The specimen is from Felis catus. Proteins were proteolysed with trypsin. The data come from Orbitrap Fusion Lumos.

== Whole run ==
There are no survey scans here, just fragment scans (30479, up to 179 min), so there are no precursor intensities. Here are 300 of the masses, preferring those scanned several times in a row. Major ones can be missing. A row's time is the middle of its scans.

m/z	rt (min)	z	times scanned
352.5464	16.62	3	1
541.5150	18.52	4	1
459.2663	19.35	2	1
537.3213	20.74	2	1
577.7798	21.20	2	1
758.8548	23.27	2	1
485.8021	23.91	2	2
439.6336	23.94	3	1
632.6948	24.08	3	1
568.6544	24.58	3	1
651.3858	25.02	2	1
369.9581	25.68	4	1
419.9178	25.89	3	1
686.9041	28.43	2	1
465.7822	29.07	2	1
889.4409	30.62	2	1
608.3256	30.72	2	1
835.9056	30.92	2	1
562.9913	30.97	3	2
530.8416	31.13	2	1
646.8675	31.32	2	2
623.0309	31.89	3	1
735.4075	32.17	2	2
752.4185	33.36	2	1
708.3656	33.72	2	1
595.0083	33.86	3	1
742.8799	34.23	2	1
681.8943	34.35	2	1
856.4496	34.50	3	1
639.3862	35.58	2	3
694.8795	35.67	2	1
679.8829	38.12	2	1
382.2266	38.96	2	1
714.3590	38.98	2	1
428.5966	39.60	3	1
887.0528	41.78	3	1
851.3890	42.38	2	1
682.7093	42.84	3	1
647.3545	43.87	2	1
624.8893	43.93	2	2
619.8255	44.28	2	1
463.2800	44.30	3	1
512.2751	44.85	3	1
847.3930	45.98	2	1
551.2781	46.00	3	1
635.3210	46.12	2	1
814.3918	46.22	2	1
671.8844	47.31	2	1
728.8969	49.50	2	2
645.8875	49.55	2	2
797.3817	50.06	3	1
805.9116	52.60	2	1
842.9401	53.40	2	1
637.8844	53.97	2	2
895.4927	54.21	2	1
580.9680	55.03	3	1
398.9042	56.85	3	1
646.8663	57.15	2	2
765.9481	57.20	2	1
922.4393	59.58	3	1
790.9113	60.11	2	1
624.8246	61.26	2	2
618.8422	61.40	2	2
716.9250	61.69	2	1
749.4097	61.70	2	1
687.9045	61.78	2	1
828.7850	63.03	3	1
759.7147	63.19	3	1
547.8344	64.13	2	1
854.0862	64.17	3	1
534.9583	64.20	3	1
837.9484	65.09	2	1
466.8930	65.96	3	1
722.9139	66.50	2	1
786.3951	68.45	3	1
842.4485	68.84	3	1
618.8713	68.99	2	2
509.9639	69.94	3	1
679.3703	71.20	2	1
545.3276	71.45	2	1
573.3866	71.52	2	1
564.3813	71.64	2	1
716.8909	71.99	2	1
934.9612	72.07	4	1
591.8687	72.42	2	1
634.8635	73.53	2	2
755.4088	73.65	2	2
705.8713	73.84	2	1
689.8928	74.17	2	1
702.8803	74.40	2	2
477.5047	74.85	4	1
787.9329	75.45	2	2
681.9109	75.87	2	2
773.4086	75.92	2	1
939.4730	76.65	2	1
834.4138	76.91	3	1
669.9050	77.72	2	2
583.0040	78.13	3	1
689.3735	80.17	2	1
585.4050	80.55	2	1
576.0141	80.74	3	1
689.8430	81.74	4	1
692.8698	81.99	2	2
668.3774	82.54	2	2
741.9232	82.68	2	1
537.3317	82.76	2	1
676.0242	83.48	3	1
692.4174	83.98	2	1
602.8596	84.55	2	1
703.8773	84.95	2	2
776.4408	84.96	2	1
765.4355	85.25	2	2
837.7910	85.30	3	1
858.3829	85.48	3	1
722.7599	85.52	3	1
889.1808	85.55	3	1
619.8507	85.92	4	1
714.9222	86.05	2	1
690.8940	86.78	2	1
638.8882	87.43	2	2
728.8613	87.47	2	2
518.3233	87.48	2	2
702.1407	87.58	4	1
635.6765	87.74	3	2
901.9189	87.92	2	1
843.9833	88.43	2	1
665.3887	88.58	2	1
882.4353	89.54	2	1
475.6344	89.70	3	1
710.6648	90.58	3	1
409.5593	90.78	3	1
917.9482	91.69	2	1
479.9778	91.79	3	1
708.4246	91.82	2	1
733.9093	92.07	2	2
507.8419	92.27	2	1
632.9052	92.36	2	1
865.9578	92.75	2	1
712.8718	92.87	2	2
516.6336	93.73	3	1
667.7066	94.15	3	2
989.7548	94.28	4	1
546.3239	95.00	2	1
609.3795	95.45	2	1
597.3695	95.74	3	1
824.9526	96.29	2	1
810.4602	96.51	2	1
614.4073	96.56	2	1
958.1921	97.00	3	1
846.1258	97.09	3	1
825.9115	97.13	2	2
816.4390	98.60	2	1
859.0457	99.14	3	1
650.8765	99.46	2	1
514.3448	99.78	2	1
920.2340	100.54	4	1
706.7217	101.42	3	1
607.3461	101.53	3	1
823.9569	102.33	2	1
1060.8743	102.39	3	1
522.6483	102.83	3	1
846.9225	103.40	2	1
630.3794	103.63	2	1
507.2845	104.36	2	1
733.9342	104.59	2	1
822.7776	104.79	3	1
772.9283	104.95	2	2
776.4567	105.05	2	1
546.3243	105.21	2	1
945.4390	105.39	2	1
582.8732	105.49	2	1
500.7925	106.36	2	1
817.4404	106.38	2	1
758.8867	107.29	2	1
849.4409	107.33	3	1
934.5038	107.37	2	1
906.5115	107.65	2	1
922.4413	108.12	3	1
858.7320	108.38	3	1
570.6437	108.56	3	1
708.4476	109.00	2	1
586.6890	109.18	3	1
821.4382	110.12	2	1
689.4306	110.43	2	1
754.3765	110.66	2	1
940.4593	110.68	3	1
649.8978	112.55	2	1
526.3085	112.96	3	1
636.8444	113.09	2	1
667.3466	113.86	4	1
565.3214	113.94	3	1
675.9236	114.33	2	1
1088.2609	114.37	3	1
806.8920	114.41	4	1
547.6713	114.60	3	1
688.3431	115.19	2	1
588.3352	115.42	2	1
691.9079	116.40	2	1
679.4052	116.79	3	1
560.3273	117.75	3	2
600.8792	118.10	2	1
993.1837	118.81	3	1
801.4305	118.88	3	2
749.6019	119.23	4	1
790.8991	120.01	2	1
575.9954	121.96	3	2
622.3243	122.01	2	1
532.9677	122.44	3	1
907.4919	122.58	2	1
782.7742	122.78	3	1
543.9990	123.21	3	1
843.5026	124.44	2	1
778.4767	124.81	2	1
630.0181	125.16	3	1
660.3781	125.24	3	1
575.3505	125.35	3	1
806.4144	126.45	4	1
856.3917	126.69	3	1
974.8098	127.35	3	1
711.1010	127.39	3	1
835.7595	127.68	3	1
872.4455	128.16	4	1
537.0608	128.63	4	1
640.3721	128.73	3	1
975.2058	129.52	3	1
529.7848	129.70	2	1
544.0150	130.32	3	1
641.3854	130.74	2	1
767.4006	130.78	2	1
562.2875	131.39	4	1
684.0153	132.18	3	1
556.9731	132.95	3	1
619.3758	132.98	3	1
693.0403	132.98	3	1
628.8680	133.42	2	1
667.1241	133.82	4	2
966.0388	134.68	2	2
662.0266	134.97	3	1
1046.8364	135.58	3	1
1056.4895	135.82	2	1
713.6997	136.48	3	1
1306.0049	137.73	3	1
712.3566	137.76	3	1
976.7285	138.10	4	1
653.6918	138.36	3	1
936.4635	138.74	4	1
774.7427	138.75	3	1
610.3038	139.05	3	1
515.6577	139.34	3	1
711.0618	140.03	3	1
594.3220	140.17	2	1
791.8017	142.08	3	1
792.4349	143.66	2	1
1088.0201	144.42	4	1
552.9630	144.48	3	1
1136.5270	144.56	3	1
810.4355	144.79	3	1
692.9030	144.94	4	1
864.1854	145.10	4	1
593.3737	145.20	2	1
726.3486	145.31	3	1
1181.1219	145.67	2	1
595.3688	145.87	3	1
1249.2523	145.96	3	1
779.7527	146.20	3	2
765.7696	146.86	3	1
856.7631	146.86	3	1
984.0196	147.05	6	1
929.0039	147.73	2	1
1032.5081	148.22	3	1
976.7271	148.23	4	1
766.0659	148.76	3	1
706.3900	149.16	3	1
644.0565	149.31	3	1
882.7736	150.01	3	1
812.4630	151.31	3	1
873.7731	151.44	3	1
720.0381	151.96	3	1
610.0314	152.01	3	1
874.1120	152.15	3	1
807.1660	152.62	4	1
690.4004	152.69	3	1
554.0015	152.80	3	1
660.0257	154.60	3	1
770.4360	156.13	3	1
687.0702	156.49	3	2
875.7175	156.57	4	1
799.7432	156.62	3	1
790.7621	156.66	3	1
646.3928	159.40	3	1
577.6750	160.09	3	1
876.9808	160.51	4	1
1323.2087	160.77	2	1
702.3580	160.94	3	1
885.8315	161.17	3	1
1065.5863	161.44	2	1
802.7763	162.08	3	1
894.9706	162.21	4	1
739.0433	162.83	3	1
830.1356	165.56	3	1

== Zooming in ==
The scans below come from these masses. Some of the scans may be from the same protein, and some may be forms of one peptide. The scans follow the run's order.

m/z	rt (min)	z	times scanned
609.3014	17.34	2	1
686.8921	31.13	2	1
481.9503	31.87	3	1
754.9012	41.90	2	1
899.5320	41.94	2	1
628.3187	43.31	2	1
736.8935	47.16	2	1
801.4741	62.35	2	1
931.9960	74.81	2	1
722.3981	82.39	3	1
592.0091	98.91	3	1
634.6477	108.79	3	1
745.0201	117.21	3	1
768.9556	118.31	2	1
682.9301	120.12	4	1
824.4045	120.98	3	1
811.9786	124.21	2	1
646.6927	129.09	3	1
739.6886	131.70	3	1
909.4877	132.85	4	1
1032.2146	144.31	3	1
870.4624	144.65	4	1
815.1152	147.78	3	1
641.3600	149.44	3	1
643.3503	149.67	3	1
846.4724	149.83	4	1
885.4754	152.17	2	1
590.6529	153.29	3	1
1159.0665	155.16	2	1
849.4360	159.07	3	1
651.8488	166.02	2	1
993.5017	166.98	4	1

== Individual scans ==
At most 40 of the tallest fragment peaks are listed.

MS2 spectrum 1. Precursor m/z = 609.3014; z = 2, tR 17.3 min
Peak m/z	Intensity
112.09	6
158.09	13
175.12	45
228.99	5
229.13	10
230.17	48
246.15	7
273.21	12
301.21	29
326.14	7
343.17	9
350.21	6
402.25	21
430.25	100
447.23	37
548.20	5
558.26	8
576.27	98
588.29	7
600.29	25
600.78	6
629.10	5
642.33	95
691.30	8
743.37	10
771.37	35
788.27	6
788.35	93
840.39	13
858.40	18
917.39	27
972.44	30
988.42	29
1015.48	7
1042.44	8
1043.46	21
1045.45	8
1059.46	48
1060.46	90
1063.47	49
Suggested sequence: (+229.16)-AEPDESNAR
Probability: 0.99
Source protein: Ubiquitin conjugating enzyme E2 N (UBE2N, A0ABI7ZMK5)
Identified fragments: 112.09 = R-17 immonium, 158.09 = y1-17, 175.12 = y1, 229.13 = y2-17, 230.17 = intact tag, 246.15 = y2, 273.21 = a1, 301.21 = b1, 343.17 = y3-17, 402.25 = a2, 430.25 = b2, 447.23 = y4, 558.26 = y5-18, 576.27 = y5, 600.29 = p-18(2+), 600.78 = p-17(2+), 642.33 = b4, 691.30 = y6, 743.37 = a5, 771.37 = b5, 788.35 = y7, 840.39 = b6-18, 858.40 = b6, 917.39 = y8, 972.44 = b7

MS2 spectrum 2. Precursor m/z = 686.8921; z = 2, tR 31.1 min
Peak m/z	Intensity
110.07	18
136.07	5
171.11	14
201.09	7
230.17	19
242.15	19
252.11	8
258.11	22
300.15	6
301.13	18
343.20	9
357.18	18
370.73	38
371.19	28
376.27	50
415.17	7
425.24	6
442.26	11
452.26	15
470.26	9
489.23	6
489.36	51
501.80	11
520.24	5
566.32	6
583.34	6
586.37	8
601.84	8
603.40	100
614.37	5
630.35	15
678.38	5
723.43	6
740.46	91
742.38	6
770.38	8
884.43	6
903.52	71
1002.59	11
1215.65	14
Suggested sequence: IGAEVYHNLK(+229.16)
Probability: 0.99
Source protein: phosphopyruvate hydratase (ENO1, A0ABI8AHC4)
Identified fragments: 110.07 = H immonium, 136.07 = Y immonium, 171.11 = b2, 201.09 = internal AE, 230.17 = intact tag, 242.15 = b3, 252.11 = internal HN, 258.11 = internal GAE, 300.15 = internal AEV, 301.13 = internal YH, 343.20 = a4, 357.18 = internal GAEV, 371.19 = b4, 376.27 = y1, 415.17 = internal YHN, 442.26 = a5, 452.26 = y5(2+), 470.26 = b5, 489.36 = y2, 501.80 = y6(2+), 566.32 = y7(2+), 586.37 = y3-17, 601.84 = y8(2+), 603.40 = y3, 630.35 = y9(2+), 678.38 = p-17(2+), 723.43 = y4-17, 740.46 = y4, 742.38 = a7, 770.38 = b7, 884.43 = b8, 903.52 = y5, 1002.59 = y6

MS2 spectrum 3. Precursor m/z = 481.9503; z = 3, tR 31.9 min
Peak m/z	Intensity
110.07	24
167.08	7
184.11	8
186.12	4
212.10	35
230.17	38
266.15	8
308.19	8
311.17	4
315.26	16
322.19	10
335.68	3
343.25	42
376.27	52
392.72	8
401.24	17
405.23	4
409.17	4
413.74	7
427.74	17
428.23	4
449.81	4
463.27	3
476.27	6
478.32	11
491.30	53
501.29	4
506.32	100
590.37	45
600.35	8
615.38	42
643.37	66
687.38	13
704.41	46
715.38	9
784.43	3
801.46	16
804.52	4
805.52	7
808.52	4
Suggested sequence: (+229.16)-IYHPNVDK(+229.16)
Probability: 0.99
Source protein: Ubiquitin conjugating enzyme E2 N (UBE2N, A0ABI7ZMK5)
Identified fragments: 110.07 = H immonium, 184.11 = internal PN-28, 212.10 = internal PN, 230.17 = intact tag, 311.17 = internal PNV, 315.26 = a1, 322.19 = b3(2+), 343.25 = b1, 376.27 = y1, 392.72 = y5-17(2+), 401.24 = y5(2+), 427.74 = b5(2+), 476.27 = p-17(3+), 478.32 = a2, 491.30 = y2, 506.32 = b2, 590.37 = y3, 615.38 = a3, 643.37 = b3, 687.38 = y4-17, 704.41 = y4, 784.43 = y5-17, 801.46 = y5

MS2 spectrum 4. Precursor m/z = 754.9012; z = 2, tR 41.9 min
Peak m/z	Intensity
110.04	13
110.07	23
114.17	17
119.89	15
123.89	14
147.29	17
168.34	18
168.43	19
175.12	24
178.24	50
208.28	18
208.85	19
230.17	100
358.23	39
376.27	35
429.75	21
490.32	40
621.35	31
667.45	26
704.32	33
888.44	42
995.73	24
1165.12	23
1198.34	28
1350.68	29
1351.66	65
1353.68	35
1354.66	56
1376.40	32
Suggested sequence: (+229.16)-QGC(+57.02)EALMNK(+229.16)
Probability: 0.99
Source protein: Frizzled-1 (FZD1, A0ABI7WIX8)
Identified fragments: 230.17 = intact tag, 358.23 = b1, 376.27 = y1, 490.32 = y2, 621.35 = y3, 704.32 = b4, 888.44 = b6

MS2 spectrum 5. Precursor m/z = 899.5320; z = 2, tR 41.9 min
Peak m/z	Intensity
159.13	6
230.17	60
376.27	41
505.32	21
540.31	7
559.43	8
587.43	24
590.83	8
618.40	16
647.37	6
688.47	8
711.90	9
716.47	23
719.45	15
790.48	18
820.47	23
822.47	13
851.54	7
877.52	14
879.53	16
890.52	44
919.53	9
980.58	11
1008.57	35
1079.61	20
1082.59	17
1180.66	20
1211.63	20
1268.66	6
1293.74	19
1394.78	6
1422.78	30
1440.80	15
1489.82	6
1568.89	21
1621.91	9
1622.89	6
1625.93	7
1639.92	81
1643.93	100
Suggested sequence: (+229.16)-LHNEISRTLEK(+229.16)
Probability: 0.90
Source protein: Intraflagellar transport protein 57 homolog (IFT57, A0ABI7XCG8)
Identified fragments: 230.17 = intact tag, 376.27 = y1, 505.32 = y2, 540.31 = b7(2+), 590.83 = b8(2+), 618.40 = y3, 647.37 = b9(2+), 711.90 = b10(2+), 719.45 = y4, 890.52 = p-18(2+), 1079.61 = b7, 1180.66 = b8, 1293.74 = b9, 1394.78 = a10, 1422.78 = b10

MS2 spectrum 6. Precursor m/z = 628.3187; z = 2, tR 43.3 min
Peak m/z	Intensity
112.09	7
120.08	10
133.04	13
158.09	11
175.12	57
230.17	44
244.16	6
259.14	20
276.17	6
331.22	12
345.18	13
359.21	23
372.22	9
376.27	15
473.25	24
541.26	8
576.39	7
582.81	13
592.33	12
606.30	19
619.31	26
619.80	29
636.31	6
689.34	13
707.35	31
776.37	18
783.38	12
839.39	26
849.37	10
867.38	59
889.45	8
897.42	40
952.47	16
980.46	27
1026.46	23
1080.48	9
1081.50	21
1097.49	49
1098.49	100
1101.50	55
Suggested sequence: (+229.16)-ENFSC(+57.02)LTR
Probability: 0.99
Source protein: Malate dehydrogenase, cytoplasmic (MDH1, Q7YRU4)
Identified fragments: 112.09 = R-17 immonium, 120.08 = F immonium, 133.04 = C(cam) immonium, 158.09 = y1-17, 175.12 = y1, 230.17 = intact tag, 259.14 = y2-17, 276.17 = y2, 331.22 = a1, 359.21 = b1, 372.22 = y3-17, 473.25 = b2, 592.33 = a3, 619.31 = p-18(2+), 619.80 = p-17(2+), 636.31 = y5, 689.34 = b4-18, 707.35 = b4, 783.38 = y6, 839.39 = a5, 849.37 = b5-18, 867.38 = b5, 897.42 = y7, 952.47 = a6, 980.46 = b6

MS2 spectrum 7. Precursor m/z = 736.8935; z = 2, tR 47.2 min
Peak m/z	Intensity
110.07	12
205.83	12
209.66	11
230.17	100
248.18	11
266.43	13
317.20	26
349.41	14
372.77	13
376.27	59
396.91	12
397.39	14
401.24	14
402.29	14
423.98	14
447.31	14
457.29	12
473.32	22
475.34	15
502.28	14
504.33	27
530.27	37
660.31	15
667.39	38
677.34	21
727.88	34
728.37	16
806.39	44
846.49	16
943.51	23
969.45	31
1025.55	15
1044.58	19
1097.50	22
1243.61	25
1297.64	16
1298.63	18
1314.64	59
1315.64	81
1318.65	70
Suggested sequence: (+229.16)-GNEFEYGAK(+229.16)
Probability: 0.99
Source protein: Sushi domain-containing protein (CFH, A0ABI7ZF47)
Identified fragments: 230.17 = intact tag, 376.27 = y1, 401.24 = b2, 447.31 = y2, 502.28 = a3, 504.33 = y3, 530.27 = b3, 660.31 = b4-17, 667.39 = y4, 677.34 = b4, 727.88 = p-18(2+), 728.37 = p-17(2+), 806.39 = b5, 943.51 = y6, 969.45 = b6, 1097.50 = b8

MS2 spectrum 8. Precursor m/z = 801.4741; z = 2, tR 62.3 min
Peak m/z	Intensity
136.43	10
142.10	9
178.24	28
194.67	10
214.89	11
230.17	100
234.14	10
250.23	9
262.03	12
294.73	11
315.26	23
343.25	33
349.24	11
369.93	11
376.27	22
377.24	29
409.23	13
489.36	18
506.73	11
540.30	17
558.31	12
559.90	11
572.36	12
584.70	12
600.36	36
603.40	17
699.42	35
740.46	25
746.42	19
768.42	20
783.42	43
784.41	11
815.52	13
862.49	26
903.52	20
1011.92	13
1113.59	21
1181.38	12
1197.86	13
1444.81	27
Compared with scan 2, the neutral mass is about 229.16 Da heavier. Recurring here: that scan's y1, y2, y3, y4 and y5. Shifted by that mass: scan 2's b4 to 600.36, b5 to 699.42, b8 to 1113.59.
Suggested sequence: (+229.16)-IGAEVYHNLK(+229.16)
Probability: 0.99
Source protein: phosphopyruvate hydratase (ENO1, A0ABI8AHC4)
Identified fragments: 230.17 = intact tag, 315.26 = a1, 343.25 = b1, 376.27 = y1, 489.36 = y2, 572.36 = a4, 600.36 = b4, 603.40 = y3, 699.42 = b5, 740.46 = y4, 862.49 = b6, 903.52 = y5, 1113.59 = b8

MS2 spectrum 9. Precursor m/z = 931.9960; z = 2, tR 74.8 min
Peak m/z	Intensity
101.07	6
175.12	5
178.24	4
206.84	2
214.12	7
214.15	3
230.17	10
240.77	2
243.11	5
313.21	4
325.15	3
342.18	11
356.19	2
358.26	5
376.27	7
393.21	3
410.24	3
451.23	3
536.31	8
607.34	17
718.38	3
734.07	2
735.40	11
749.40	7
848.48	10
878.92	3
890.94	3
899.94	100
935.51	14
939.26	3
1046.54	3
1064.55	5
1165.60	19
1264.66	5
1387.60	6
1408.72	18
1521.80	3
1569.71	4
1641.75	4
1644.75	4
Suggested sequence: VNQIGSVTESLQAC(+57.02)K(+229.16)
Probability: 0.70
Other contenders: VNQIGSVTESIQAC(+57.02)K(+229.16), 0.30
Source protein: phosphopyruvate hydratase (ENO1, A0ABI8AHC4)
Identified fragments (best match): 101.07 = Q immonium, 214.12 = b2, 230.17 = intact tag, 243.11 = internal NQ, 325.15 = b3-17, 342.18 = b3, 356.19 = internal NQI, 358.26 = y1-18, 376.27 = y1, 536.31 = y2, 607.34 = y3, 718.38 = y4-17, 735.40 = y4, 848.48 = y5, 935.51 = y6, 1046.54 = y7-18, 1064.55 = y7, 1165.60 = y8, 1264.66 = y9, 1408.72 = y11, 1521.80 = y12

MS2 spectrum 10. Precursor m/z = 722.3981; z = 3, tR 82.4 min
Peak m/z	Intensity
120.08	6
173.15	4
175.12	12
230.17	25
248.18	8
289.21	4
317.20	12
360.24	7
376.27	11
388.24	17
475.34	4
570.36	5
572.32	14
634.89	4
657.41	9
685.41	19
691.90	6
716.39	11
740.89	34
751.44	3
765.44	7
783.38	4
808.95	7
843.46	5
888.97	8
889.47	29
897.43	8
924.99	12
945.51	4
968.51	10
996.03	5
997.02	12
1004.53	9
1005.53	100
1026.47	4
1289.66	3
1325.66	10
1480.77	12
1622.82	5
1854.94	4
Relative to scan 6, the neutral mass is about 909.55 Da heavier. Shared peaks include scan 6's y1, y6 and y7.
Suggested sequence: (+229.16)-SAPSIPK(+229.16)ENFSC(+57.02)LTR
Probability: 0.99
Source protein: Malate dehydrogenase, cytoplasmic (MDH1, Q7YRU4)
Identified fragments: 120.08 = F immonium, 175.12 = y1, 230.17 = intact tag, 289.21 = a1, 317.20 = b1, 360.24 = a2, 388.24 = b2, 570.36 = b7(2+), 572.32 = b4, 634.89 = b8(2+), 657.41 = a5, 685.41 = b5, 691.90 = b9(2+), 716.39 = p-18(3+), 740.89 = y10(2+), 765.44 = b10(2+), 783.38 = y6, 808.95 = b11(2+), 888.97 = b12(2+), 889.47 = y13(2+), 897.43 = y7, 924.99 = y14(2+), 945.51 = b13(2+), 996.03 = b14(2+), 1026.47 = y8, 1480.77 = y10

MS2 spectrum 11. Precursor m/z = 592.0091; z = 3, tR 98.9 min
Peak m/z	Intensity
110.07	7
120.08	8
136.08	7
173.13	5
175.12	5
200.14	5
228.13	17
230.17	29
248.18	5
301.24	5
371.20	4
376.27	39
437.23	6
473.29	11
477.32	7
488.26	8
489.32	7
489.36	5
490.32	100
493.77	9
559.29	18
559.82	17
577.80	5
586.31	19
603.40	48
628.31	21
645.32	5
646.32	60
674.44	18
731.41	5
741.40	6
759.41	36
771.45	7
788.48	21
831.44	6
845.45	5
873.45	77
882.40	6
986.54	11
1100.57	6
Suggested sequence: (+229.16)-EEASINLNAINK(+229.16)
Probability: 0.99
Source protein: Fructose-bisphosphate aldolase (ALDOA, A0ABI7ZTN8)
Identified fragments: 200.14 = internal IN-28, 228.13 = internal IN, 230.17 = intact tag, 376.27 = y1, 473.29 = y2-17, 488.26 = b2, 490.32 = y2, 559.29 = b3, 603.40 = y3, 628.31 = b4-18, 646.32 = b4, 674.44 = y4, 731.41 = a5, 741.40 = b5-18, 759.41 = b5, 771.45 = y5-17, 788.48 = y5, 845.45 = a6, 873.45 = b6, 986.54 = b7, 1100.57 = b8

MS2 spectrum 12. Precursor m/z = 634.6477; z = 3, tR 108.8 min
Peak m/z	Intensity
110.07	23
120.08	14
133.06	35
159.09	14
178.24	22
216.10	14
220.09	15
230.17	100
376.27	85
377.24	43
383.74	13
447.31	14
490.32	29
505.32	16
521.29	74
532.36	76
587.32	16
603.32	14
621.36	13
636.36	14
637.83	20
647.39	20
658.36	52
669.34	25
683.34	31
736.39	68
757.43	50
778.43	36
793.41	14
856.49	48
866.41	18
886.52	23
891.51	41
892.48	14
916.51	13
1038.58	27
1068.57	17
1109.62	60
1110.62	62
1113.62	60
Suggested sequence: (+229.16)-EVEAVVPDHC(+57.02)VFASN
Probability: 0.99
Source protein: enoyl-CoA hydratase (HADHA, A0ABI7XMS2)
Identified fragments: 110.07 = H immonium, 120.08 = F immonium, 133.06 = y1, 220.09 = y2, 230.17 = intact tag, 587.32 = b3, 603.32 = b9(2+), 658.36 = b4, 683.34 = b10(2+), 757.43 = b5, 856.49 = b6, 1068.57 = b8

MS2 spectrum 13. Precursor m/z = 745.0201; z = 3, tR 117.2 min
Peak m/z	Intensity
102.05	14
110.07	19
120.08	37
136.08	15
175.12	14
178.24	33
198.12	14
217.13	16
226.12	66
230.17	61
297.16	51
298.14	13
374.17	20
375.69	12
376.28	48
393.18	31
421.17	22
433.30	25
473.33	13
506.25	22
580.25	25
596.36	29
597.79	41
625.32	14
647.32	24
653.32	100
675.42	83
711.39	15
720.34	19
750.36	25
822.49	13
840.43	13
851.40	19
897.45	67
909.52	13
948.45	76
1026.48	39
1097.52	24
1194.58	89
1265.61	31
Suggested sequence: (+229.16)-EM(+15.99)FPFEASTPTGISASC(+57.02)R
Probability: 0.99
Source protein: Thymopoietin (TMPO, A0ABI7Z763)
Identified fragments: 102.05 = E immonium, 120.08 = F immonium, 175.12 = y1, 230.17 = intact tag, 374.17 = internal PFE, 506.25 = b2, 580.25 = y5, 625.32 = a3, 653.32 = b3, 851.40 = y8, 897.45 = b5, 948.45 = y9, 1026.48 = b6, 1097.52 = b7

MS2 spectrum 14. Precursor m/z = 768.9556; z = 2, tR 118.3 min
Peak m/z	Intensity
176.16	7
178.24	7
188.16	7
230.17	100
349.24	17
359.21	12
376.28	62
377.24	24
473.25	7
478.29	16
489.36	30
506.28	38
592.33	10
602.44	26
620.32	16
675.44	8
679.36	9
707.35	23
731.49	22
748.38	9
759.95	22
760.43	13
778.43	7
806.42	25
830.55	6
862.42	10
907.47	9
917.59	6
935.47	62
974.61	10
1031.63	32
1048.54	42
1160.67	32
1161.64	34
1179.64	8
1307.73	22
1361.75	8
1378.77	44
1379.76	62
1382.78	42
Suggested sequence: (+229.16)-FEGGSVELLK(+229.16)
Probability: 0.99
Source protein: enoyl-CoA hydratase (HADHA, A0ABI7XMS2)
Identified fragments: 230.17 = intact tag, 349.24 = a1, 376.28 = y1, 377.24 = b1, 478.29 = a2, 489.36 = y2, 506.28 = b2, 592.33 = a4, 602.44 = y3, 620.32 = b4, 679.36 = a5, 707.35 = b5, 731.49 = y4, 759.95 = p-18(2+), 778.43 = a6, 806.42 = b6, 830.55 = y5, 907.47 = a7, 917.59 = y6, 935.47 = b7, 974.61 = y7, 1031.63 = y8, 1048.54 = b8, 1160.67 = y9, 1161.64 = b9

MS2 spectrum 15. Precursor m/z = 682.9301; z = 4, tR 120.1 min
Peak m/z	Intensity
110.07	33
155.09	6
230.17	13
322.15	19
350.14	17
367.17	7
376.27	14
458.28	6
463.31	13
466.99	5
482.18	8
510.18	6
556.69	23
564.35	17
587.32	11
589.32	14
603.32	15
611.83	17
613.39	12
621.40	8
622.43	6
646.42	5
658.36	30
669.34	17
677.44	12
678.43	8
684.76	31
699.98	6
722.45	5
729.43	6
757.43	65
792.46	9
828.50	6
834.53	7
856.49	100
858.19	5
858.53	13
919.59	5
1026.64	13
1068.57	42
Suggested sequence: (+229.16)-K(+229.16)IEVIK(+229.16)PGDLGVDLTSK(+229.16)
Probability: 0.99
Source protein: Electron transfer flavoprotein subunit beta (Etfb, M3VZA6)
Identified fragments: 230.17 = intact tag, 376.27 = y1, 463.31 = y2, 466.99 = b6(3+), 556.69 = b9(3+), 564.35 = y3, 613.39 = b11(3+), 646.42 = b12(3+), 677.44 = y4, 678.43 = p-18(4+), 684.76 = b13(3+), 699.98 = b6(2+), 722.45 = b14(3+), 792.46 = y5, 834.53 = b9(2+), 919.59 = b11(2+), 1026.64 = b13(2+)

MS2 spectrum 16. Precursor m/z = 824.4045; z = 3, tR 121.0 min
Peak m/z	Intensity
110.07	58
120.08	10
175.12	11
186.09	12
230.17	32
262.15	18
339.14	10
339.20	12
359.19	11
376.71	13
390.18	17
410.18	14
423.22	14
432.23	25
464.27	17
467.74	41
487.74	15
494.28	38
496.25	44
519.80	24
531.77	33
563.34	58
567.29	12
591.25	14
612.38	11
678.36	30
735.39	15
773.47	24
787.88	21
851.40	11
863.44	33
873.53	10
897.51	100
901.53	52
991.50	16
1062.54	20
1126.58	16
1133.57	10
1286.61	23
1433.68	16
Suggested sequence: (+229.16)-YTPSGQAGAAASESLFISNHAY
Probability: 0.90
Source protein: Fructose-bisphosphate aldolase (ALDOA, A0ABI7ZTN8)
Identified fragments: 110.07 = H immonium, 120.08 = F immonium, 230.17 = intact tag, 339.14 = internal SNH, 390.18 = y3, 410.18 = internal SNHA, 494.28 = b2, 563.34 = a3, 591.25 = y5, 678.36 = b4, 735.39 = b5, 851.40 = y7, 863.44 = b6, 991.50 = b8, 1062.54 = b9, 1133.57 = b10

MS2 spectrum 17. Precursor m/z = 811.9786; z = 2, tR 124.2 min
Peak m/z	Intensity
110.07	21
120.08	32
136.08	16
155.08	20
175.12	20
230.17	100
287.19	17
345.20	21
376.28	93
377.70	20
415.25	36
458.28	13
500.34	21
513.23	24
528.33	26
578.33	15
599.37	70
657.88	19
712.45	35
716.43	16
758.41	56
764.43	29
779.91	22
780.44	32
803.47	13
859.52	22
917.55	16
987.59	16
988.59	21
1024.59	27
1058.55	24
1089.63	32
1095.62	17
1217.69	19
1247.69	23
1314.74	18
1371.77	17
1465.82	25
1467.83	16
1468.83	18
Suggested sequence: (+229.16)-GQLALFSVSDK(+229.16)
Probability: 0.99
Source protein: Bifunctional purine biosynthesis protein ATIC (ATIC, A0ABI7ZRX7)
Identified fragments: 120.08 = F immonium, 230.17 = intact tag, 287.19 = b1, 376.28 = y1, 415.25 = b2, 500.34 = a3, 528.33 = b3, 578.33 = y3, 599.37 = b4, 712.45 = b5, 764.43 = y5, 803.47 = p-17(2+), 859.52 = b6, 1024.59 = y7, 1095.62 = y8, 1247.69 = b10

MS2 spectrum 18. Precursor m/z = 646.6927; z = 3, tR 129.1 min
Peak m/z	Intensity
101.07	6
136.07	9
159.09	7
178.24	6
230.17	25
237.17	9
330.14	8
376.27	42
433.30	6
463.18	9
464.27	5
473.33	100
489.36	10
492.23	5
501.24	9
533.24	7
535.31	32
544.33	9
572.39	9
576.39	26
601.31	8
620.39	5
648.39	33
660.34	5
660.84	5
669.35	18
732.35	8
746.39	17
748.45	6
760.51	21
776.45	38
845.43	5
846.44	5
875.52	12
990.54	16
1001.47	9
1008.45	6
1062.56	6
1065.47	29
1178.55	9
Suggested sequence: (+229.16)-SLNSDM(+15.99)DGILASLK(+229.16)
Probability: 0.99
Source protein: enoyl-CoA hydratase (HADHA, A0ABI7XMS2)
Identified fragments: 230.17 = intact tag, 376.27 = y1, 489.36 = y2, 544.33 = b3, 576.39 = y3, 746.39 = b5, 760.51 = y5, 1001.47 = b8-64, 1008.45 = b7, 1065.47 = b8, 1178.55 = b9

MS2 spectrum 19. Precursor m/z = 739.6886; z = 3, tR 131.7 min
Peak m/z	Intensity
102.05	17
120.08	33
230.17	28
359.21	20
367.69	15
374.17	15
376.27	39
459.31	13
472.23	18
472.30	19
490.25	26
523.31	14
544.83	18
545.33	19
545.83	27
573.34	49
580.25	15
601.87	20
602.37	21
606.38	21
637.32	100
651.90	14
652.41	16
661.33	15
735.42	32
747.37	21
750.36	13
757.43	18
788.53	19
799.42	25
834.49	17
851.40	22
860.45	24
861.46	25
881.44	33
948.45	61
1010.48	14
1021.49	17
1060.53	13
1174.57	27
Relative to scan 13, this peptide measures about 15.99 Da lighter. Recurring here: that scan's y5, y8 and y9. Shifted by that mass: scan 13's b2 to 490.25, b3 to 637.32, b5 to 881.44, b6 to 1010.48.
Suggested sequence: (+229.16)-EMFPFEASTPTGISASC(+57.02)R
Probability: 0.99
Source protein: Thymopoietin (TMPO, A0ABI7Z763)
Identified fragments: 102.05 = E immonium, 120.08 = F immonium, 230.17 = intact tag, 359.21 = b1, 374.17 = internal PFE, 490.25 = b2, 580.25 = y5, 637.32 = b3, 750.36 = y7, 851.40 = y8, 881.44 = b5, 948.45 = y9, 1010.48 = b6
Probable co-eluting peptide: (+229.16)-ELTPSSTDNFVEFM(+15.99)K(+229.16) [z=3] - 376.27 = y1, 472.30 = b2, 523.31 = y2, 573.34 = b3, 757.43 = b5, 799.42 = y4, 1174.57 = b9

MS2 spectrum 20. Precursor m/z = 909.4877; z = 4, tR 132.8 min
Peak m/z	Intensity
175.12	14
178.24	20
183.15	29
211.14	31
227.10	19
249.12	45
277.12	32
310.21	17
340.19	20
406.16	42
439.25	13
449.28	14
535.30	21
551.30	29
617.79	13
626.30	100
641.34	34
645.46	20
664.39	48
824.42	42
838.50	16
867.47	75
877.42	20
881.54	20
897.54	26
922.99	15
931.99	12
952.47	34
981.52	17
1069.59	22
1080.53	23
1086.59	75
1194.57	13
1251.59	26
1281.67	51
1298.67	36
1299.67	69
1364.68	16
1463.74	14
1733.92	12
Suggested sequence: (+229.16)-YASIC(+57.02)QQNGIVPIVEPEILPDGDHDLK(+229.16)R
Probability: 0.99
Source protein: Fructose-bisphosphate aldolase (ALDOA, A0ABI7ZTN8)
Identified fragments: 175.12 = y1, 183.15 = internal PI-28, 211.14 = internal PI, 227.10 = internal EP, 310.21 = internal IVP, 340.19 = internal PEI, 439.25 = internal PIVE, 449.28 = y5(2+), 535.30 = y7(2+), 551.30 = b3, 641.34 = y9(2+), 645.46 = y3, 664.39 = b4, 824.42 = b5, 867.47 = y13(2+), 897.54 = y5, 922.99 = y14-18(2+), 931.99 = y14(2+), 952.47 = b6, 981.52 = y15(2+), 1069.59 = y7, 1080.53 = b7, 1086.59 = y17(2+), 1194.57 = b8, 1251.59 = b9, 1281.67 = y9, 1364.68 = b10, 1463.74 = b11, 1733.92 = y13

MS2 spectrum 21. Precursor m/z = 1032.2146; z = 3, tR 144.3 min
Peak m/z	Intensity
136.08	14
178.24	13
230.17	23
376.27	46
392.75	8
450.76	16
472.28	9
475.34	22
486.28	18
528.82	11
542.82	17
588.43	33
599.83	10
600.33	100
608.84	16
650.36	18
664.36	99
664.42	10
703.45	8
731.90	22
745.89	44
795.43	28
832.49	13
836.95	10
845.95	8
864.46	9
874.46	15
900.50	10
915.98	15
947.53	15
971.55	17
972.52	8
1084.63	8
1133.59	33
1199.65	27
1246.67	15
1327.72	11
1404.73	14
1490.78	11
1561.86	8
Suggested sequence: (+229.16)-RAEISNAIDQYVTGTIGEDEDLVK(+229.16)
Probability: 0.99
Source protein: Bifunctional purine biosynthesis protein ATIC (ATIC, A0ABI7ZRX7)
Identified fragments: 136.08 = Y immonium, 230.17 = intact tag, 376.27 = y1, 450.76 = b6(2+), 475.34 = y2, 486.28 = b7(2+), 542.82 = b8(2+), 588.43 = y3, 600.33 = b9(2+), 664.36 = b10(2+), 703.45 = y4, 745.89 = b11(2+), 795.43 = b12(2+), 832.49 = y5, 836.95 = b13-18(2+), 845.95 = b13(2+), 874.46 = b14(2+), 900.50 = b6, 915.98 = b15-18(2+), 947.53 = y6, 971.55 = b7, 972.52 = b16-18(2+), 1084.63 = b8, 1133.59 = y8, 1199.65 = b9, 1246.67 = y9, 1327.72 = b10, 1404.73 = y11, 1490.78 = b11

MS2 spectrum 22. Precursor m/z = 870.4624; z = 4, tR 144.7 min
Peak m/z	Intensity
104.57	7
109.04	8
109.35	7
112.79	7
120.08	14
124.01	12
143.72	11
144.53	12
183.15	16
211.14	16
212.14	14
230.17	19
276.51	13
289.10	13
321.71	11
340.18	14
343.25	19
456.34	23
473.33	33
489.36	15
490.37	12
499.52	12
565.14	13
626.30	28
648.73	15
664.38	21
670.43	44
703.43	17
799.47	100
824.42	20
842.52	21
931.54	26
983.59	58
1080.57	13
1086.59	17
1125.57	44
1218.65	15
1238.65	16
Relative to scan 20, this peptide measures about 156.10 Da lighter. Shared peaks include that scan's b4 and b5. Shifted by that mass: scan 20's y3 to 489.36 (y2 here), y9 to 1125.57 (y8 here).
Suggested sequence: (+229.16)-YASIC(+57.02)QQNGIVPIVEPEILPDGDHDLK(+229.16)
Probability: 0.60
Other contenders: another sequence or form, 0.40
Source protein: Fructose-bisphosphate aldolase (ALDOA, A0ABI7ZTN8), if the peptide is right
Identified fragments: 230.17 = intact tag, 489.36 = y2, 664.38 = b4, 824.42 = b5, 1125.57 = y8, 1238.65 = y9

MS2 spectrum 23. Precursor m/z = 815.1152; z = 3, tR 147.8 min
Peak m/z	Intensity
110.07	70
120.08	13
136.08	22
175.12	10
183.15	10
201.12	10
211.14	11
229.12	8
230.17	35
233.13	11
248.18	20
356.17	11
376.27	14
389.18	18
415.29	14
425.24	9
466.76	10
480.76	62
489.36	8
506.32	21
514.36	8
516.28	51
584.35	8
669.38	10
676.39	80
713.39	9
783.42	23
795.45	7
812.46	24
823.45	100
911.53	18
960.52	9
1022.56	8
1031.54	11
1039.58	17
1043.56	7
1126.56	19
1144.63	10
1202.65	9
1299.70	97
Suggested sequence: (+229.16)-AFLDFHALPYQVVEVNPVR
Probability: 0.99
Source protein: Prostaglandin E synthase 2 (PTGES2, A0ABI7YMA4)
Identified fragments: 110.07 = H immonium, 120.08 = F immonium, 136.08 = Y immonium, 175.12 = y1, 183.15 = internal LP-28, 201.12 = internal LD-28, 211.14 = internal LP, 229.12 = internal LD, 230.17 = intact tag, 356.17 = internal FHA, 389.18 = internal PYQ, 480.76 = b6(2+), 516.28 = b7(2+), 584.35 = y5, 676.39 = b4, 713.39 = y6, 795.45 = a5, 812.46 = y7, 823.45 = b5, 911.53 = y8, 960.52 = b6, 1022.56 = y9-17, 1031.54 = b7, 1039.58 = y9, 1144.63 = b8, 1202.65 = y10, 1299.70 = y11

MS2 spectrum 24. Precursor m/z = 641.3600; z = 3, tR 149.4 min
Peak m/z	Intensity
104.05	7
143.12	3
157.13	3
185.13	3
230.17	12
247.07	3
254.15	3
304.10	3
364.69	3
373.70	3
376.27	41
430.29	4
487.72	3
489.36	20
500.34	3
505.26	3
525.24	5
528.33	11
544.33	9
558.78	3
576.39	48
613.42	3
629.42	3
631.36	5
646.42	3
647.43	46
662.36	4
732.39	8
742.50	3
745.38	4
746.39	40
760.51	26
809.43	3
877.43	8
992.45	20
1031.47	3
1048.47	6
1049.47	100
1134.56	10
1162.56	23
Compared with scan 18, this peptide measures about 16.00 Da lighter. The peaks in common include scan 18's b3, b5, y1, y2, y3 and y5. Shifted by that mass: that scan's b7 to 992.45, b8 to 1049.47, b9 to 1162.56.
Suggested sequence: (+229.16)-SLNSDMDGILASLK(+229.16)
Probability: 0.99
Source protein: enoyl-CoA hydratase (HADHA, A0ABI7XMS2)
Identified fragments: 104.05 = M immonium, 157.13 = internal LA-28, 185.13 = internal LA, 230.17 = intact tag, 247.07 = internal DM, 304.10 = internal MDG, 376.27 = y1, 430.29 = b2, 489.36 = y2, 544.33 = b3, 576.39 = y3, 629.42 = y4-18, 631.36 = b4, 647.43 = y4, 742.50 = y5-18, 746.39 = b5, 760.51 = y5, 877.43 = b6, 992.45 = b7, 1031.47 = b8-18, 1049.47 = b8, 1134.56 = a9, 1162.56 = b9

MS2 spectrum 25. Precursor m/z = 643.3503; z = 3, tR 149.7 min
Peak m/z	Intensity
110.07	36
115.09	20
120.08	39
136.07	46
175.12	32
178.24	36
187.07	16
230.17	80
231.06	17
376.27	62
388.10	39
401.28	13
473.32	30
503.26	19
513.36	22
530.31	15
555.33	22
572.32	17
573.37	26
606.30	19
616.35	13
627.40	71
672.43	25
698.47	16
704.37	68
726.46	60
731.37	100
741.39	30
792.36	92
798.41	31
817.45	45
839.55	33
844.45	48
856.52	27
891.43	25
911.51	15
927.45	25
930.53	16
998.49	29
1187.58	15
Suggested sequence: (+229.16)-EPVGEGEALLGMDLLR
Probability: 0.99
Source protein: Secernin-2 (SCRN2, A0ABI8AJR8)
Identified fragments: 175.12 = y1, 230.17 = intact tag, 401.28 = y3, 555.33 = b3, 704.37 = y6, 741.39 = b5, 798.41 = b6, 817.45 = y7, 927.45 = b7, 930.53 = y8, 998.49 = b8

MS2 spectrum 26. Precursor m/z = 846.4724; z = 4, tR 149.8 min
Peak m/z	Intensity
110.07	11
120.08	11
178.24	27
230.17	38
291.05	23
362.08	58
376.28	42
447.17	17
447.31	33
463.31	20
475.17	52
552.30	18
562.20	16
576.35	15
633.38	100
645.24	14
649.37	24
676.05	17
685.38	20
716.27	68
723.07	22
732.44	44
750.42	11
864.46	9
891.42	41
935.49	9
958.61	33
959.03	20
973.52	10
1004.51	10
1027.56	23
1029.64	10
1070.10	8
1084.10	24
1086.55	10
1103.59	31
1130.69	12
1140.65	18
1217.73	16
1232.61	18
Suggested sequence: (+229.16)-LIC(+57.02)C(+57.02)DILDVLDK(+229.16)HLIPAANTGESK(+229.16)
Probability: 0.99
Source protein: 14-3-3 domain-containing protein (YWHAE, A0ABI8AMK1)
Identified fragments: 110.07 = H immonium, 230.17 = intact tag, 376.28 = y1, 463.31 = y2, 552.30 = y9(2+), 649.37 = y4, 685.38 = b13(3+), 723.07 = b14(3+), 750.42 = y5, 864.46 = y6, 891.42 = b5, 935.49 = y7, 959.03 = b12(2+), 1004.51 = b6, 1027.56 = b13(2+), 1084.10 = b14(2+), 1086.55 = y9-17, 1103.59 = y9, 1140.65 = b15(2+), 1232.61 = b8

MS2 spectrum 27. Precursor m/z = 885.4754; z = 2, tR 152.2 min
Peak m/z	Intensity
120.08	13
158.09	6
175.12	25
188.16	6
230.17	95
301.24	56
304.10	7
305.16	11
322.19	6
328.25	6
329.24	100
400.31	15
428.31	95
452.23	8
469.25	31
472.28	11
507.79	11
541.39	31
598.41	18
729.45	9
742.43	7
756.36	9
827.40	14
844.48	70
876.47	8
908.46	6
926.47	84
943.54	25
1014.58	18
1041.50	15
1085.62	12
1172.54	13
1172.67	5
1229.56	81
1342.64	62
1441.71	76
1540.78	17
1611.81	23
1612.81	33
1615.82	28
Suggested sequence: (+229.16)-VVIGMDVAASEFFR
Probability: 0.99
Source protein: phosphopyruvate hydratase (ENO1, A0ABI8AHC4)
Identified fragments: 120.08 = F immonium, 158.09 = y1-17, 175.12 = y1, 230.17 = intact tag, 301.24 = a1, 304.10 = internal GMD, 305.16 = y2-17, 322.19 = y2, 329.24 = b1, 400.31 = a2, 428.31 = b2, 452.23 = y3-17, 469.25 = y3, 541.39 = b3, 598.41 = b4, 729.45 = b5, 756.36 = y6, 827.40 = y7, 844.48 = b6, 876.47 = p-18(2+), 908.46 = y8-18, 926.47 = y8, 943.54 = b7, 1014.58 = b8, 1041.50 = y9, 1085.62 = b9, 1172.54 = y10, 1229.56 = y11, 1342.64 = y12, 1441.71 = y13

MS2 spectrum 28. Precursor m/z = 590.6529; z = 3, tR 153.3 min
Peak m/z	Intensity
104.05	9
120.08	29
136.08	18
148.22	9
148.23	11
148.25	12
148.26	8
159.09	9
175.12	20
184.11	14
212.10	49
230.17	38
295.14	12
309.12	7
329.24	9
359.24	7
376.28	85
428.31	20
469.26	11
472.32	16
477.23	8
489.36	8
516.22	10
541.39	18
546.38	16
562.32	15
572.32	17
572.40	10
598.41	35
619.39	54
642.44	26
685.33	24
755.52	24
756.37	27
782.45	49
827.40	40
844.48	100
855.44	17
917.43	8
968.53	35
Same neutral mass as scan 27, at another charge. The peaks in common include scan 27's b2, b3, b4, b6, y1, y3, y6 and y7.
Suggested sequence: (+229.16)-VVIGMDVAASEFFR
Probability: 0.99
Source protein: phosphopyruvate hydratase (ENO1, A0ABI8AHC4)
Identified fragments: 104.05 = M immonium, 120.08 = F immonium, 175.12 = y1, 230.17 = intact tag, 329.24 = b1, 428.31 = b2, 469.26 = y3, 541.39 = b3, 598.41 = b4, 685.33 = y5, 756.37 = y6, 827.40 = y7, 844.48 = b6

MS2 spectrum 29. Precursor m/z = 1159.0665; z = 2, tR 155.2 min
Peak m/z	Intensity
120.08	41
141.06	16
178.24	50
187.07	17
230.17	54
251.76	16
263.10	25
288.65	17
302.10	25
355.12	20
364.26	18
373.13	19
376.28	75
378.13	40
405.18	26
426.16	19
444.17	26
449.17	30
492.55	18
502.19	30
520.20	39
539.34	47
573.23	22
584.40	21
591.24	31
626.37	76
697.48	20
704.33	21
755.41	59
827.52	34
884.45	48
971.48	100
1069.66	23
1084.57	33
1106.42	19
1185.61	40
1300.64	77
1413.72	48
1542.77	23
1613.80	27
Suggested sequence: AAFDDAIAELDTLSEESYK(+229.16)
Probability: 0.99
Source protein: 14-3-3 domain-containing protein (YWHAE, A0ABI8AMK1)
Identified fragments: 120.08 = F immonium, 187.07 = internal DA, 230.17 = intact tag, 263.10 = internal FD, 302.10 = internal DDA, 376.28 = y1, 378.13 = internal FDD, 405.18 = b4, 449.17 = internal AFDD, 502.19 = b5-18, 520.20 = b5, 539.34 = y2, 573.23 = b6-18, 591.24 = b6, 626.37 = y3, 704.33 = b7, 755.41 = y4, 884.45 = y5, 971.48 = y6, 1084.57 = y7, 1185.61 = y8, 1300.64 = y9, 1413.72 = y10, 1542.77 = y11, 1613.80 = y12

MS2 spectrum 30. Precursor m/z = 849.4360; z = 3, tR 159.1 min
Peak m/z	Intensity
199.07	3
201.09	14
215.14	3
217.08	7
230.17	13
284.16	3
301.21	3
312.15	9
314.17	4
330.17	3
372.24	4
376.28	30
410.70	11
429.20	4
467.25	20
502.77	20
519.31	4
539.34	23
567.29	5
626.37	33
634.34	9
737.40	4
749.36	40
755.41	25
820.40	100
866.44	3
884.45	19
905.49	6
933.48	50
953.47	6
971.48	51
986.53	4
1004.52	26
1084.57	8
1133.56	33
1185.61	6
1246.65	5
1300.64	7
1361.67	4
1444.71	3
Relative to scan 29, this peptide measures about 229.17 Da heavier. Recurring here: that scan's y2, y3, y4, y5, y6, y7, y8 and y9. Shifted by that mass: that scan's b4 to 634.34, b5 to 749.36, b6 to 820.40, b7 to 933.48.
Suggested sequence: (+229.16)-AAFDDAIAELDTLSEESYK(+229.16)
Probability: 0.99
Source protein: 14-3-3 domain-containing protein (YWHAE, A0ABI8AMK1)
Identified fragments: 199.07 = internal DT-18, 201.09 = internal AE, 215.14 = internal TL, 217.08 = internal DT, 230.17 = intact tag, 301.21 = b1, 312.15 = internal LDT-18, 314.17 = internal IAE, 330.17 = internal LDT, 372.24 = b2, 376.28 = y1, 429.20 = internal AELD, 519.31 = b3, 539.34 = y2, 626.37 = y3, 634.34 = b4, 737.40 = y4-18, 749.36 = b5, 755.41 = y4, 820.40 = b6, 866.44 = y5-18, 884.45 = y5, 905.49 = a7, 933.48 = b7, 953.47 = y6-18, 971.48 = y6, 1004.52 = b8, 1084.57 = y7, 1133.56 = b9, 1185.61 = y8, 1246.65 = b10, 1300.64 = y9, 1361.67 = b11, 1444.71 = b12-18

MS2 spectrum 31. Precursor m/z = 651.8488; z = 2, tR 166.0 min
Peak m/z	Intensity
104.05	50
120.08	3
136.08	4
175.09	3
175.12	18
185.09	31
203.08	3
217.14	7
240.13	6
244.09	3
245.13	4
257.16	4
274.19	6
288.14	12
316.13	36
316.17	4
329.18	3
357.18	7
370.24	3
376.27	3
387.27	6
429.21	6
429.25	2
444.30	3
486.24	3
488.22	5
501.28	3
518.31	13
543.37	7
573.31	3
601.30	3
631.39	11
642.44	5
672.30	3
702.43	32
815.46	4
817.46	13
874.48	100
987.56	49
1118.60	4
Suggested sequence: (+42.01)-AAMLGDAIMLVR
Probability: 0.99
Source protein: Atypical kinase COQ8A, mitochondrial (COQ8A, A0ABI7WZK6)
Identified fragments: 104.05 = M immonium, 175.09 = internal AM-28, 175.12 = y1, 185.09 = b2, 203.08 = internal AM, 217.14 = internal ML-28, 244.09 = internal GDA, 245.13 = internal ML, 257.16 = y2-17, 274.19 = y2, 288.14 = a3, 316.13 = b3, 316.17 = internal AML, 357.18 = internal LGDA, 370.24 = y3-17, 387.27 = y3, 429.21 = b4, 429.25 = internal AIML, 486.24 = b5, 501.28 = y4-17, 518.31 = y4, 631.39 = y5, 672.30 = b7, 702.43 = y6, 817.46 = y7, 874.48 = y8, 987.56 = y9, 1118.60 = y10

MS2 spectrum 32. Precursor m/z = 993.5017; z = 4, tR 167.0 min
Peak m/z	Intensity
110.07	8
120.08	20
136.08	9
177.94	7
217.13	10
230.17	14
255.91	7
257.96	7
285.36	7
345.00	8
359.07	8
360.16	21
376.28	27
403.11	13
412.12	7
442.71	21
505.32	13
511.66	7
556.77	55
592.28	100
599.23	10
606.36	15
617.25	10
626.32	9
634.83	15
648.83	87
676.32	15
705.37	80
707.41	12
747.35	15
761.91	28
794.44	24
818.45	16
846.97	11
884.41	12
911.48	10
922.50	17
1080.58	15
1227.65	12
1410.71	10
Suggested sequence: (+229.16)-AMEDAHLDAILILGEAFASEGPFDFGTQSTTEK(+229.16) as its M+1 isotope
Probability: 0.99
Source protein: Atypical kinase COQ8A, mitochondrial (COQ8A, A0ABI7WZK6)
Identified fragments: 110.07 = H immonium, 120.08 = F immonium, 230.17 = intact tag, 360.16 = internal PFD, 376.28 = y1, 442.71 = b6(2+), 505.32 = y2, 556.77 = b8(2+), 592.28 = b9(2+), 606.36 = y3, 648.83 = b10(2+), 676.32 = b4, 705.37 = b11(2+), 707.41 = y4, 747.35 = b5, 761.91 = b12(2+), 794.44 = y5, 818.45 = b13(2+), 846.97 = b14(2+), 884.41 = b6, 911.48 = b15(2+), 922.50 = y6, 1080.58 = y8, 1227.65 = y9

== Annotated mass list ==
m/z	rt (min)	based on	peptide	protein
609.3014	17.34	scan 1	(+229.16)-AEPDESNAR	UBE2N
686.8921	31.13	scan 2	IGAEVYHNLK(+229.16)	ENO1
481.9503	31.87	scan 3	(+229.16)-IYHPNVDK(+229.16)	UBE2N
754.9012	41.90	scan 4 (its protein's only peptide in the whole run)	(+229.16)-QGC(+57.02)EALMNK(+229.16)	FZD1 (rests on one peptide)
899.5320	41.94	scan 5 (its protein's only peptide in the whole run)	(+229.16)-LHNEISRTLEK(+229.16)	IFT57 (rests on one peptide)
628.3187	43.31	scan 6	(+229.16)-ENFSC(+57.02)LTR	MDH1
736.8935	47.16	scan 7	(+229.16)-GNEFEYGAK(+229.16)	CFH
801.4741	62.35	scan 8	(+229.16)-IGAEVYHNLK(+229.16)	ENO1
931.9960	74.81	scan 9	VNQIGSVTESLQAC(+57.02)K(+229.16) (I or L uncertain)	ENO1
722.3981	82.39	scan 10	(+229.16)-SAPSIPK(+229.16)ENFSC(+57.02)LTR	MDH1
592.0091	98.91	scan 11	(+229.16)-EEASINLNAINK(+229.16)	ALDOA
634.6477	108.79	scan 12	(+229.16)-EVEAVVPDHC(+57.02)VFASN	HADHA
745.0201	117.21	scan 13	(+229.16)-EM(+15.99)FPFEASTPTGISASC(+57.02)R	TMPO
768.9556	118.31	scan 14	(+229.16)-FEGGSVELLK(+229.16)	HADHA
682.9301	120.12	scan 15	(+229.16)-K(+229.16)IEVIK(+229.16)PGDLGVDLTSK(+229.16)	Etfb
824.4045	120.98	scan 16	(+229.16)-YTPSGQAGAAASESLFISNHAY	ALDOA
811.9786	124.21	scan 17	(+229.16)-GQLALFSVSDK(+229.16)	ATIC
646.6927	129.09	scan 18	(+229.16)-SLNSDM(+15.99)DGILASLK(+229.16)	HADHA
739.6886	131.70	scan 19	(+229.16)-EMFPFEASTPTGISASC(+57.02)R	TMPO
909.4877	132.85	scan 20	(+229.16)-YASIC(+57.02)QQNGIVPIVEPEILPDGDHDLK(+229.16)R	ALDOA
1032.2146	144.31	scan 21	(+229.16)-RAEISNAIDQYVTGTIGEDEDLVK(+229.16)	ATIC
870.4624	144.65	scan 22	(+229.16)-YASIC(+57.02)QQNGIVPIVEPEILPDGDHDLK(+229.16) (uncertain)	ALDOA, if the peptide is right
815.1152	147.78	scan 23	(+229.16)-AFLDFHALPYQVVEVNPVR	PTGES2
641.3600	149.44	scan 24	(+229.16)-SLNSDMDGILASLK(+229.16)	HADHA
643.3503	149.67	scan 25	(+229.16)-EPVGEGEALLGMDLLR	SCRN2
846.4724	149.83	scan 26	(+229.16)-LIC(+57.02)C(+57.02)DILDVLDK(+229.16)HLIPAANTGESK(+229.16)	YWHAE
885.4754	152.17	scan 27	(+229.16)-VVIGMDVAASEFFR	ENO1
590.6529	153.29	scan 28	(+229.16)-VVIGMDVAASEFFR	ENO1
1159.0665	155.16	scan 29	AAFDDAIAELDTLSEESYK(+229.16)	YWHAE
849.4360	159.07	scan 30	(+229.16)-AAFDDAIAELDTLSEESYK(+229.16)	YWHAE
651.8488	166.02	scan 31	(+42.01)-AAMLGDAIMLVR	COQ8A
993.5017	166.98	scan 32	(+229.16)-AMEDAHLDAILILGEAFASEGPFDFGTQSTTEK(+229.16) as its M+1 isotope	COQ8A

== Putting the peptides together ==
- Scans 1 and 3: 2 peptides of Ubiquitin conjugating enzyme E2 N (UBE2N, A0ABI7ZMK5). These scans cover residues 35-43 and 85-92 of its 162 residues.
- Scans 2, 8, 9, 27 and 28: 3 peptides of phosphopyruvate hydratase (ENO1, A0ABI8AHC4). These scans cover residues 184-193, 240-253 and 344-358 of its 438 residues.
- Scans 6 and 10: 2 peptides of Malate dehydrogenase, cytoplasmic (MDH1, Q7YRU4). These scans cover residues 143-157 of its 334 residues.
- Scans 11, 16 and 20: 3 peptides of Fructose-bisphosphate aldolase (ALDOA, A0ABI7ZTN8). These scans cover residues 253-280, 357-368 and 422-443 of its 443 residues. Scan 22 may belong here too.
- Scans 12, 14, 18 and 24: 3 peptides of enoyl-CoA hydratase (HADHA, A0ABI7XMS2). These scans cover residues 461-475, 611-620 and 647-660 of its 791 residues.
- Scans 17 and 21: 2 peptides of Bifunctional purine biosynthesis protein ATIC (ATIC, A0ABI7ZRX7). These scans cover residues 4-14 and 484-507 of its 592 residues.
- Scans 26, 29 and 30: 2 peptides of 14-3-3 domain-containing protein (YWHAE, A0ABI8AMK1). These scans cover residues 95-118 and 197-215 of its 240 residues.
- Scans 31 and 32: 2 peptides of Atypical kinase COQ8A, mitochondrial (COQ8A, A0ABI7WZK6). These scans cover residues 99-110 and 649-681 of its 742 residues.